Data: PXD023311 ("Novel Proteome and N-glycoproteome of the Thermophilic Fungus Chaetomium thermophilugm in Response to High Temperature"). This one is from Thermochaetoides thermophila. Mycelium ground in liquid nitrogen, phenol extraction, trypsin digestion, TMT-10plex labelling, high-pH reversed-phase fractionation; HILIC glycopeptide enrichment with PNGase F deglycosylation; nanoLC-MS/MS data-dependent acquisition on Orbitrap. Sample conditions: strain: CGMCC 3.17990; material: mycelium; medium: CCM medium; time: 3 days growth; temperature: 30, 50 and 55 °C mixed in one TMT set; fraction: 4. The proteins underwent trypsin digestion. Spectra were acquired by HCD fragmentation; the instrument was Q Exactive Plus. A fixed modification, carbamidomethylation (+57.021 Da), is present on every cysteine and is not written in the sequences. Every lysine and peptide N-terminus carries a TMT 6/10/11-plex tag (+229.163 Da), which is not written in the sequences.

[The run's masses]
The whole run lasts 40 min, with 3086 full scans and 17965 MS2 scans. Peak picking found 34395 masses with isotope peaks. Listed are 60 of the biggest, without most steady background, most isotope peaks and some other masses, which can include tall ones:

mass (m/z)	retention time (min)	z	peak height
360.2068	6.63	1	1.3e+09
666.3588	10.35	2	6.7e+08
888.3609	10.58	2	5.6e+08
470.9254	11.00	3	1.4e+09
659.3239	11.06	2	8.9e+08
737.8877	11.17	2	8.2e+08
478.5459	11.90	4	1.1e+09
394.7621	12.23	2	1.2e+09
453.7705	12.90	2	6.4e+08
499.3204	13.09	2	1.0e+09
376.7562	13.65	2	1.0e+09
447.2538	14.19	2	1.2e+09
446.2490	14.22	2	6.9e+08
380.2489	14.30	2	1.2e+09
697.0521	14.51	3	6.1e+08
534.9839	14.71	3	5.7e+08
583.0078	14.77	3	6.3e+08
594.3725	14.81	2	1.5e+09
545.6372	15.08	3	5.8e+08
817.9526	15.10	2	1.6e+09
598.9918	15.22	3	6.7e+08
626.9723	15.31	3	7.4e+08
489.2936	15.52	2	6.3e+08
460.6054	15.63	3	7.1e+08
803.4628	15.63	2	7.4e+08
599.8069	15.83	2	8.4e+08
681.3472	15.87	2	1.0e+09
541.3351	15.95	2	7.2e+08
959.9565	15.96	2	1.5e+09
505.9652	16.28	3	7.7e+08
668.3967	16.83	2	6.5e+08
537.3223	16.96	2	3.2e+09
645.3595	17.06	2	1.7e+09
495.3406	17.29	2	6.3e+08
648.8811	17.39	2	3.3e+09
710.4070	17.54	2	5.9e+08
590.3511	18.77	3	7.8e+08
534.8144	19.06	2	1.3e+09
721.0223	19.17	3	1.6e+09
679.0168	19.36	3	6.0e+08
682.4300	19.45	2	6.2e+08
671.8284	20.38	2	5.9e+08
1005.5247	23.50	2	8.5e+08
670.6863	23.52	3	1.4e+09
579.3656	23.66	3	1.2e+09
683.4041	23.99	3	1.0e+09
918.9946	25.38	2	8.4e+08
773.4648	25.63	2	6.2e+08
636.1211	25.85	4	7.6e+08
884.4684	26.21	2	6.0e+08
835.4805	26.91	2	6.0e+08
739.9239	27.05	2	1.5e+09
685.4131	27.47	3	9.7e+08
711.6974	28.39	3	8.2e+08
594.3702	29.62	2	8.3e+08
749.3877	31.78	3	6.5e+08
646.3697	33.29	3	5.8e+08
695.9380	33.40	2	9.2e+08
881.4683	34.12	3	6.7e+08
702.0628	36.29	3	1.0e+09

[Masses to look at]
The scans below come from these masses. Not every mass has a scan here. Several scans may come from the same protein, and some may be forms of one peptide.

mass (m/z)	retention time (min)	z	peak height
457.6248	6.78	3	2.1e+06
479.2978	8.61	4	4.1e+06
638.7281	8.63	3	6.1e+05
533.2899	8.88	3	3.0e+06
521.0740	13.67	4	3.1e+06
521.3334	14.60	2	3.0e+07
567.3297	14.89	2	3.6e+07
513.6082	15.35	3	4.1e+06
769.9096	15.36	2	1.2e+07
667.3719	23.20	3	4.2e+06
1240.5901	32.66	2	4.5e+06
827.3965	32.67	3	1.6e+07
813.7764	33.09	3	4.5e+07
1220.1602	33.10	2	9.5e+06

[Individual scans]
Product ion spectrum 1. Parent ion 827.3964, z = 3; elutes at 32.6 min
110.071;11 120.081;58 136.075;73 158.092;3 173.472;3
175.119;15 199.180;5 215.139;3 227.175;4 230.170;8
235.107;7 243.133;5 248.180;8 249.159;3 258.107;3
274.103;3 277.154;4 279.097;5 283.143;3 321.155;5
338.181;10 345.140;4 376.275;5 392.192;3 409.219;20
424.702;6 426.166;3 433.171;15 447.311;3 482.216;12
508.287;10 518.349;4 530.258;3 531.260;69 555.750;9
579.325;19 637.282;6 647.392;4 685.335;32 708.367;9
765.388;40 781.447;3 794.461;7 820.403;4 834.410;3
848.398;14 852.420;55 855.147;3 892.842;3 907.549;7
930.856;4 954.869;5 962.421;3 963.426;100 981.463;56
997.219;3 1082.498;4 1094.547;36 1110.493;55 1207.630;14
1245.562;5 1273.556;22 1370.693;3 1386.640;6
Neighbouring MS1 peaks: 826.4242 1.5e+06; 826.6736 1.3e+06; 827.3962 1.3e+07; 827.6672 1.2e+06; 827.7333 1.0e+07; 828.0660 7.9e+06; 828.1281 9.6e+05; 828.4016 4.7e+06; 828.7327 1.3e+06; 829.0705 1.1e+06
Identified fragments:
175.119,y1
338.181,y2
409.219,y3
508.287,y4
579.325,y5
708.367,y6
765.388,y7
852.420,y8
981.463,y9
1094.547,y10
1207.630,y11
1370.693,y12
531.260,b3
685.335,b5
848.398,b6
963.426,b7
1110.493,b8
1273.556,b9
1386.640,b10
158.092,y1-NH3
321.155,y2-NH3
392.192,y3-NH3
834.410,y8-H2O
820.403,a6
1082.498,a8
1245.562,a9
199.180,internal LL-CO
215.139,internal LE-CO
227.175,internal LL
235.107,internal AY
243.133,internal LE
249.159,internal YL-CO
258.107,internal GEA
274.103,internal ESG
277.154,internal YL
279.097,internal YD
345.140,internal SGEA
426.166,internal YDF
433.171,internal DPGY
120.081,immonium F
136.075,immonium Y
230.170,whole tag
Candidate: EGDPGYDFYLLESGEAVAYR
Estimated confidence: 99%
Other possibilities: none close

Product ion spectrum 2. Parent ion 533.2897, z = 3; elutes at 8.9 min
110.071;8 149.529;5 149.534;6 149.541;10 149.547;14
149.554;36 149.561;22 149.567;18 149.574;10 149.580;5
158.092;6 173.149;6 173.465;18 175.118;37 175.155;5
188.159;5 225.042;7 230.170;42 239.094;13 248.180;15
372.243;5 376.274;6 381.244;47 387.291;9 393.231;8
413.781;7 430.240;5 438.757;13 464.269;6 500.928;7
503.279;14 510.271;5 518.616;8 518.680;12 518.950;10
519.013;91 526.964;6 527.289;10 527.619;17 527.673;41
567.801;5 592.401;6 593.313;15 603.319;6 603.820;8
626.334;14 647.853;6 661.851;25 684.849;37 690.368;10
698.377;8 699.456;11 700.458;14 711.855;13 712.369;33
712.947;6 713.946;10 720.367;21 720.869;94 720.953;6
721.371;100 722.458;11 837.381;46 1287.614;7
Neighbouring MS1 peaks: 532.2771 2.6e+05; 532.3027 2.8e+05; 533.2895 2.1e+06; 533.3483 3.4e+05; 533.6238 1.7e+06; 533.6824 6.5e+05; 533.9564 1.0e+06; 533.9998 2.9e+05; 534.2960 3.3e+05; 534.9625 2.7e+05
Identified fragments: no assignments
Candidate: no peptide assigned

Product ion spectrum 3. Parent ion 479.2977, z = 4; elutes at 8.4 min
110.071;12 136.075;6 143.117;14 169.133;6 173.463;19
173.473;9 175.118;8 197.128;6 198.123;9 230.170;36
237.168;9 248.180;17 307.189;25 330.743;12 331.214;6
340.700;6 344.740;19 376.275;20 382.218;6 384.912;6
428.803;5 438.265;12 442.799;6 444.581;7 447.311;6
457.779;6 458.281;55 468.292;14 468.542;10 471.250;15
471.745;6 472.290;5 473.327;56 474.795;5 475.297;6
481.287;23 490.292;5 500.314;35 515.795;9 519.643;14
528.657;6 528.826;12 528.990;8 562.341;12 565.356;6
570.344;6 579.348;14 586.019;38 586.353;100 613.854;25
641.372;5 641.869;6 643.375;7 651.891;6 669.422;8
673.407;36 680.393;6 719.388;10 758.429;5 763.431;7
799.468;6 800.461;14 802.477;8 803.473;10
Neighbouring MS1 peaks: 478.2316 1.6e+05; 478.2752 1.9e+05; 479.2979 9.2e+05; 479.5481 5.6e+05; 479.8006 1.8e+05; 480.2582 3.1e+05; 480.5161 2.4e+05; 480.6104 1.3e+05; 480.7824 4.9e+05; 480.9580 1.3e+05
Identified fragments:
376.275,y1
473.327,y2
237.168,y2 2+
458.281,y7 2+
515.795,y8 2+
613.854,y10 2+
528.657,y11 3+
331.214,b1
344.740,b2 2+
442.799,b4 2+
500.314,b5 2+
528.826,b6 2+
579.348,b7 2+
643.375,b9 2+
481.287,b10 3+
669.422,y4-NH3
570.344,b7-H2O 2+
474.795,prec-H2O 4+
382.218,internal AGRP
230.170,whole tag
528.990,y11 3+ iso1
Candidate: TKPVN(deam)GTAGRPK
Estimated confidence: 99%
Other possibilities: none close

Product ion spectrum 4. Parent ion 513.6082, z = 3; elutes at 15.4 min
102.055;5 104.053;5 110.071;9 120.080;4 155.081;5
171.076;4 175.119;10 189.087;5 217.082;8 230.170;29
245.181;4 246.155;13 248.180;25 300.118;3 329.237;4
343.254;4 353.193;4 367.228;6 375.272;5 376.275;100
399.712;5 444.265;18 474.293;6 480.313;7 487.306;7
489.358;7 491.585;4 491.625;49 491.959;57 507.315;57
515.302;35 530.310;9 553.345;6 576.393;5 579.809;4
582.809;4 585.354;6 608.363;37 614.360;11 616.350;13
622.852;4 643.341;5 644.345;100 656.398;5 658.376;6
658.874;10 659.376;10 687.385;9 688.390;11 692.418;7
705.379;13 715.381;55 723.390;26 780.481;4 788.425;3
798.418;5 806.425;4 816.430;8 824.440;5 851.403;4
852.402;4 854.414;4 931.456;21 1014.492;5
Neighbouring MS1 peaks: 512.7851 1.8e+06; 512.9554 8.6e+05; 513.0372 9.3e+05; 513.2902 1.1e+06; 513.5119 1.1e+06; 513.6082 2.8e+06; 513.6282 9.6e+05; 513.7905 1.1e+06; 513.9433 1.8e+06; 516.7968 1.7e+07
Identified fragments:
376.275,y1
507.315,y2
608.363,y3
723.390,y4
824.440,y5
329.237,b1
444.265,b2
515.302,b3
644.345,b4
715.381,b5
816.430,b6
931.456,b7
705.379,y4-H2O
353.193,y4-H2O 2+
806.425,y5-H2O
798.418,b6-H2O
1014.492,b8-H2O
487.306,a3
616.350,a4
687.385,a5
189.087,internal TD-CO
217.082,internal TD
102.055,immonium E
104.053,immonium M
230.170,whole tag
Candidate: VDAEATDTMK
Estimated confidence: 99%
Other possibilities: none close

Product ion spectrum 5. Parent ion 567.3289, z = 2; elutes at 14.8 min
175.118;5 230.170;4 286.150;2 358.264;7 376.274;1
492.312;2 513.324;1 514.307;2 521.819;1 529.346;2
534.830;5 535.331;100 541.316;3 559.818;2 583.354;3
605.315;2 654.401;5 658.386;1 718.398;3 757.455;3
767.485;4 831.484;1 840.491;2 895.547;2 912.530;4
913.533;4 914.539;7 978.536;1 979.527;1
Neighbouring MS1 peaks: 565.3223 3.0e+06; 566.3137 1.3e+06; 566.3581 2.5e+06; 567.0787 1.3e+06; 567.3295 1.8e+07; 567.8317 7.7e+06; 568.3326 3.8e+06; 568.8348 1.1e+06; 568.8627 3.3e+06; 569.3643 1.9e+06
Identified fragments:
175.118,y1
529.346,y4
658.386,y5
757.455,y6
605.315,b3
718.398,b4
831.484,b5
286.150,y2-NH3
541.316,b3-CH4SO
654.401,b4-CH4SO
767.485,b5-CH4SO
895.547,b6-CH4SO
535.331,prec-CH4SO 2+
230.170,whole tag
Candidate: M(ox)VEIIQR
Estimated confidence: 70%
Other possibilities: M(ox)VELLQR 20%

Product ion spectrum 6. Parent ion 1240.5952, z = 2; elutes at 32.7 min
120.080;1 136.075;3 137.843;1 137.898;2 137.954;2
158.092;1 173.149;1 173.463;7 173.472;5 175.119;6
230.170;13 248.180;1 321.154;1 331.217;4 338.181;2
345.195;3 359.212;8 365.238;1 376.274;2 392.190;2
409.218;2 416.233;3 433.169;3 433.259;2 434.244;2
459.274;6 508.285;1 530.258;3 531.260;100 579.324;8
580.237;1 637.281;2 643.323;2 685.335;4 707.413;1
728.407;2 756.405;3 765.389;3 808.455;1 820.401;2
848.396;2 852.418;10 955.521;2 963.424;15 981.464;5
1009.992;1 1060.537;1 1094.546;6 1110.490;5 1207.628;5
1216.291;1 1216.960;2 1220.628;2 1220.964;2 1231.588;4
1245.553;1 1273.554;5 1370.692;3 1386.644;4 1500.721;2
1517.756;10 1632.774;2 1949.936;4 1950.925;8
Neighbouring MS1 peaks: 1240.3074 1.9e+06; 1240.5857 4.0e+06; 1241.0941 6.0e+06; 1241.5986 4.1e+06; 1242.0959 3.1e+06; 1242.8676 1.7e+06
Same neutral mass as scan 1, at another charge and at about the same time. Shared peaks include scan 1's y4, y5, y7, y8, y9, y10, y11 and y12.
Identified fragments:
175.119,y1
338.181,y2
409.218,y3
508.285,y4
579.324,y5
765.389,y7
852.418,y8
981.464,y9
1094.546,y10
1207.628,y11
1370.692,y12
1517.756,y13
1632.774,y14
1949.936,y17
359.212,b1
416.233,b2
531.260,b3
685.335,b5
848.396,b6
963.424,b7
1110.490,b8
1273.554,b9
1386.644,b10
158.092,y1-NH3
321.154,y2-NH3
392.190,y3-NH3
1500.721,y13-NH3
331.217,a1
820.401,a6
1245.553,a9
1231.588,prec-H2O 2+
433.169,internal DPGY
580.237,internal PGYDF
120.080,immonium F
136.075,immonium Y
230.170,whole tag
1950.925,y17 iso1
Candidate: EGDPGYDFYLLESGEAVAYR
Estimated confidence: 99%
Other possibilities: none close

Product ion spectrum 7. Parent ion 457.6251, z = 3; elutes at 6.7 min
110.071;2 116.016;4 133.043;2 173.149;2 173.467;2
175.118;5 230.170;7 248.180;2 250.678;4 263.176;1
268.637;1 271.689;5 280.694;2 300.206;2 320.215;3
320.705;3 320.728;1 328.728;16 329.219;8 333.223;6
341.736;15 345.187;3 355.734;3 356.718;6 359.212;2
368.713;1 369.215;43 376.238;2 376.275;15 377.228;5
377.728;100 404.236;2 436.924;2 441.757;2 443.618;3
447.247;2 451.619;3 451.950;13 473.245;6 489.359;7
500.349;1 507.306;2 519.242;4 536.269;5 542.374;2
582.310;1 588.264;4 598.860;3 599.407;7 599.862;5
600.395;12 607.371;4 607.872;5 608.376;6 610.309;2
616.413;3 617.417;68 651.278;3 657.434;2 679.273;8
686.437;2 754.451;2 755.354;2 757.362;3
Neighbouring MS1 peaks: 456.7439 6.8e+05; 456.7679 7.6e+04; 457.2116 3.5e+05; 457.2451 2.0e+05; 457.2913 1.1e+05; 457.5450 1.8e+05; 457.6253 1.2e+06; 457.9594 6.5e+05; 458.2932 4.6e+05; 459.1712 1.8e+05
Identified fragments:
376.275,y1
489.359,y2
617.417,y3
542.374,b2
271.689,b2 2+
320.215,b3 2+
754.451,b4
377.728,b4 2+
441.757,b5 2+
599.407,y3-H2O
600.395,y3-NH3
263.176,b2-NH3 2+
369.215,b4-NH3 2+
451.619,prec-H2O 3+
451.950,prec-NH3 3+
230.170,whole tag
Candidate: RRPN(deam)QIK
Estimated confidence: 95%
Other possibilities: none close

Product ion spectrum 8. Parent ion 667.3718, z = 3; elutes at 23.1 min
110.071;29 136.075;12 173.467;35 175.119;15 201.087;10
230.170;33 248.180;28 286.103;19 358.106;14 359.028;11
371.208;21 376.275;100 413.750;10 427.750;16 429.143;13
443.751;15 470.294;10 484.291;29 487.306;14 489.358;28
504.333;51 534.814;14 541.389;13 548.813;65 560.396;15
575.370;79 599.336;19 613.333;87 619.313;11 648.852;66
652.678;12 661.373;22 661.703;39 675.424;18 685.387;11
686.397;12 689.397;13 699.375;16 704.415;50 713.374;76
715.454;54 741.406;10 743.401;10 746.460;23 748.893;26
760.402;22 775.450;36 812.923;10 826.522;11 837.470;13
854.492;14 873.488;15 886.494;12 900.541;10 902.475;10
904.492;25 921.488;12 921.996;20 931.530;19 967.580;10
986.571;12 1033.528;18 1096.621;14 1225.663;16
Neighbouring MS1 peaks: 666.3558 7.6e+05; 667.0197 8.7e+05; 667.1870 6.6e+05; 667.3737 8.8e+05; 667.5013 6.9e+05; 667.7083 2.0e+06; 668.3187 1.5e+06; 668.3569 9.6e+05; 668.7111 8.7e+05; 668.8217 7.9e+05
Identified fragments:
376.275,y1
504.333,y2
575.370,y3
704.415,y4
775.450,y5
904.492,y6
1033.528,y7
741.406,b4
371.208,b4 2+
854.492,b5
427.750,b5 2+
967.580,b6
484.291,b6 2+
1096.621,b7
548.813,b7 2+
1225.663,b8
613.333,b8 2+
648.852,b9 2+
713.374,b10 2+
748.893,b11 2+
812.923,b12 2+
487.306,y2-NH3
686.397,y4-H2O
837.470,b5-NH3
661.373,prec-H2O 3+
661.703,prec-NH3 3+
201.087,internal EA
230.170,whole tag
Candidate: RPEEILEEAEAQK
Estimated confidence: 99%
Other possibilities: none close

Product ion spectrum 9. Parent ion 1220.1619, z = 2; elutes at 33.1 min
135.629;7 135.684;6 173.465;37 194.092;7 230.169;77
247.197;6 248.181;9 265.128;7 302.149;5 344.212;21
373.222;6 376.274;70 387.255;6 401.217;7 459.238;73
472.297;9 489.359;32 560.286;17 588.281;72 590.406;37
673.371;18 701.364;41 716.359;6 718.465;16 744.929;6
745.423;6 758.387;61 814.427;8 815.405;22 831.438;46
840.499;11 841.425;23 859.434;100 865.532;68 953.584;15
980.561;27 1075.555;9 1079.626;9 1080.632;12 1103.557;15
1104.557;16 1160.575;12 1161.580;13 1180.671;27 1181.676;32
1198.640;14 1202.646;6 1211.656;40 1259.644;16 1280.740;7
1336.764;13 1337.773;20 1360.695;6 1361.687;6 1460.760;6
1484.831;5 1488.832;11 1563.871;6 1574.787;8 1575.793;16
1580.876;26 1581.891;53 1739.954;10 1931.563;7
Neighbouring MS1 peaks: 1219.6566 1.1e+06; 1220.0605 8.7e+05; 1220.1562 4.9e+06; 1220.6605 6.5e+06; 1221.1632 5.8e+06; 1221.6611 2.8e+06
Identified fragments:
376.274,y1
489.359,y2
590.406,y3
718.465,y4
865.532,y5
980.561,y6
1079.626,y7
1180.671,y8
1336.764,y10
1580.876,y12
344.212,b1
459.238,b2
588.281,b3
701.364,b4
758.387,b5
859.434,b6
1103.557,b8
1160.575,b9
1259.644,b10
1360.695,b11
1574.787,b13
1563.871,y12-NH3
841.425,b6-H2O
560.286,a3
673.371,a4
831.438,a6
1075.555,a8
1211.656,prec-NH3 2+
302.149,internal PFG
401.217,internal PFGV
230.169,whole tag
1104.557,b8 iso1
1161.580,b9 iso1
1181.676,y8 iso1
1337.773,y10 iso1
1361.687,b11 iso1
Candidate: NDELGTPFGVTVDFQTLK
Estimated confidence: 99%
Other possibilities: none close

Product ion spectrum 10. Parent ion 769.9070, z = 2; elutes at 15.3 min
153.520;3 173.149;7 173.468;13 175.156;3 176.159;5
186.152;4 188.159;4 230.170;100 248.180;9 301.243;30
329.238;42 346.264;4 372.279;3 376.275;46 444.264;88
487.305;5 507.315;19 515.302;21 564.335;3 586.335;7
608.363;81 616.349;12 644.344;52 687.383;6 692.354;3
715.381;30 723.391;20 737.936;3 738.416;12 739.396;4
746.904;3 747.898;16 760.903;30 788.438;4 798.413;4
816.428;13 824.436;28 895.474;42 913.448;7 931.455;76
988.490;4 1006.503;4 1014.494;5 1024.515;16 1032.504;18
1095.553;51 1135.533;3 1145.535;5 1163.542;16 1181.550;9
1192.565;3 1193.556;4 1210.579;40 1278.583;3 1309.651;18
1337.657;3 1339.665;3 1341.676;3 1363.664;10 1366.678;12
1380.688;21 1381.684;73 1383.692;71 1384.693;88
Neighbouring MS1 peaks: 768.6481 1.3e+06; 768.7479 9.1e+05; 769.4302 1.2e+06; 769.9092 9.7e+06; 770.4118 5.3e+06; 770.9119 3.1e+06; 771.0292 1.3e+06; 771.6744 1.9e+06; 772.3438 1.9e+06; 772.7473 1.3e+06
The same neutral mass as scan 4, at another charge and at about the same time. The peaks in common include scan 4's b5, b6, b7, y1, y2, y3, y4 and y5.
Identified fragments:
376.275,y1
507.315,y2
608.363,y3
723.391,y4
824.436,y5
895.474,y6
1024.515,y7
1095.553,y8
1210.579,y9
329.238,b1
444.264,b2
515.302,b3
644.344,b4
715.381,b5
816.428,b6
931.455,b7
1032.504,b8
1163.542,b9
1006.503,y7-H2O
1192.565,y9-H2O
1193.556,y9-NH3
798.413,b6-H2O
913.448,b7-H2O
1014.494,b8-H2O
1145.535,b9-H2O
301.243,a1
487.305,a3
616.349,a4
687.383,a5
788.438,a6
760.903,prec-H2O 2+
230.170,whole tag
Candidate: VDAEATDTMK
Estimated confidence: 99%
Other possibilities: none close

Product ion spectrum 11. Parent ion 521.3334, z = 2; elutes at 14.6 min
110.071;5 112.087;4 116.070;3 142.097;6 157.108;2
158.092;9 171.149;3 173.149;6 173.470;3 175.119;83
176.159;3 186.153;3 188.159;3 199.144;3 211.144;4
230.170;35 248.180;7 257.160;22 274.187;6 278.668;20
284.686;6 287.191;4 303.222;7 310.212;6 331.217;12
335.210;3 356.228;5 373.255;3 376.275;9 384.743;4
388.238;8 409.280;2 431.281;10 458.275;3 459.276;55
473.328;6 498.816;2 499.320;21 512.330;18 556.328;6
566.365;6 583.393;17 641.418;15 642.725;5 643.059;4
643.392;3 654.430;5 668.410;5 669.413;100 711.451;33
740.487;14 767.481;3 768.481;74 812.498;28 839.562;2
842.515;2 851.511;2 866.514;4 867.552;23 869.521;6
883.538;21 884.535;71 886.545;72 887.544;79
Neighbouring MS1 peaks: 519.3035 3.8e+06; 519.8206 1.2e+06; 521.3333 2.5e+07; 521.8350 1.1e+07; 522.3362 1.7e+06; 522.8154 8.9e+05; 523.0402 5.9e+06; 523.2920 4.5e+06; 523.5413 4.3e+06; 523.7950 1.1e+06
Identified fragments:
175.119,y1
274.187,y2
373.255,y3
583.393,y5
654.430,y6
711.451,y7
356.228,y7 2+
331.217,b1
388.238,b2
459.276,b3
556.328,b4
669.413,b5
768.481,b6
867.552,b7
157.108,y1-H2O
158.092,y1-NH3
257.160,y2-NH3
566.365,y5-NH3
303.222,a1
431.281,a3
641.418,a5
740.487,a6
512.330,prec-H2O 2+
171.149,internal VV-CO
199.144,internal VV
211.144,internal PL
310.212,internal PLV
409.280,internal PLVV
112.087,immonium R-NH3
230.170,whole tag
Candidate: TGAPLVVR
Estimated confidence: 99%
Other possibilities: none close

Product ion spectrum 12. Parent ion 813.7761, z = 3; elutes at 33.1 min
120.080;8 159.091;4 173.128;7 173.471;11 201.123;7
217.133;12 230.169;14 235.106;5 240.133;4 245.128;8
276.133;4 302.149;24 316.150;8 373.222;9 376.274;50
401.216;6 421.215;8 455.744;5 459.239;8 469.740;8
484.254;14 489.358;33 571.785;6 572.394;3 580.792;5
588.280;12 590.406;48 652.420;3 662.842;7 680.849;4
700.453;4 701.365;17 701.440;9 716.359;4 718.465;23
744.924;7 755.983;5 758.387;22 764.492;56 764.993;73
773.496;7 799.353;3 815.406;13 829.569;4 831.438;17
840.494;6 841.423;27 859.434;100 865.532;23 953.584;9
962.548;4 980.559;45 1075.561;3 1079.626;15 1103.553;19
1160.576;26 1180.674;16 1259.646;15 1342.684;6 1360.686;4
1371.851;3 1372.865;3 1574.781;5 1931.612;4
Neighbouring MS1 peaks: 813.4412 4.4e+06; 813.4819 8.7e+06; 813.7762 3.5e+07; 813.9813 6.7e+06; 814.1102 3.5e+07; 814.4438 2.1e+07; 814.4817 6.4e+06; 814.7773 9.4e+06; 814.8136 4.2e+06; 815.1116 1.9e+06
The same neutral mass as scan 9, at another charge and at about the same time. Recurring here: scan 9's y1, y2, y3, y4, y5, y6, y7 and y8.
Identified fragments:
376.274,y1
489.358,y2
590.406,y3
718.465,y4
865.532,y5
980.559,y6
1079.626,y7
1180.674,y8
459.239,b2
588.280,b3
701.365,b4
758.387,b5
859.434,b6
1103.553,b8
1160.576,b9
1259.646,b10
1360.686,b11
1574.781,b13
572.394,y3-H2O
700.453,y4-H2O
701.440,y4-NH3
962.548,y6-H2O
841.423,b6-H2O
1342.684,b11-H2O
831.438,a6
1075.561,a8
173.128,internal VT-CO
201.123,internal VT
217.133,internal PF-CO
245.128,internal PF
276.133,internal FQ
302.149,internal PFG
316.150,internal TVD
401.216,internal PFGV
120.080,immonium F
230.169,whole tag
Candidate: NDELGTPFGVTVDFQTLK
Estimated confidence: 99%
Other possibilities: none close

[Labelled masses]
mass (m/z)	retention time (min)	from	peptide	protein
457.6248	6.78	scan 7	RRPN(deam)QIK	RPS1
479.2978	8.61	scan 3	TKPVN(deam)GTAGRPK	TeaA receptor TeaR (G0SH19)
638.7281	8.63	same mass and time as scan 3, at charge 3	TKPVN(deam)GTAGRPK	TeaA receptor TeaR (G0SH19)
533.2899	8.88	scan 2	unknown	-
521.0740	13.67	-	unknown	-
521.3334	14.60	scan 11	TGAPLVVR	glycine--tRNA ligase (G0S4S3)
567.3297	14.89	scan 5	M(ox)VEIIQR (I or L uncertain)	RPS1
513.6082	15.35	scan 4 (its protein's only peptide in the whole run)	VDAEATDTMK	Dolichyl-diphosphooligosaccharide--protein glycosyltransferase subunit STT3 (G0S0D7) (rests on one peptide)
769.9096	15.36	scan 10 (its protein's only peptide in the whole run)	VDAEATDTMK	Dolichyl-diphosphooligosaccharide--protein glycosyltransferase subunit STT3 (G0S0D7) (rests on one peptide)
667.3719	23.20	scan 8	RPEEILEEAEAQK	TeaA receptor TeaR (G0SH19)
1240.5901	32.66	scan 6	EGDPGYDFYLLESGEAVAYR	cAMP-dependent protein kinase regulatory subunit (G0SDM9)
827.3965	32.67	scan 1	EGDPGYDFYLLESGEAVAYR	cAMP-dependent protein kinase regulatory subunit (G0SDM9)
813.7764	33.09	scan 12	NDELGTPFGVTVDFQTLK	glycine--tRNA ligase (G0S4S3)
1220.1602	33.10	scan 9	NDELGTPFGVTVDFQTLK	glycine--tRNA ligase (G0S4S3)

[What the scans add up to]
- Scans 3 and 8: 2 peptides of TeaA receptor TeaR (CTHT_0068370, G0SH19, Chaetomium thermophilum). These scans cover residues 176-188 and 286-297 of its 501 residues.
- Scans 5 and 7: 2 peptides of Small ribosomal subunit protein eS1 (RPS1, G0S7T8, Chaetomium thermophilum). These scans cover residues 145-151 and 168-174 of its 255 residues.
- Scans 9, 11 and 12: 2 peptides of glycine--tRNA ligase (CTHT_0023340, G0S4S3, Chaetomium thermophilum). These scans cover residues 400-407 and 591-608 of its 664 residues.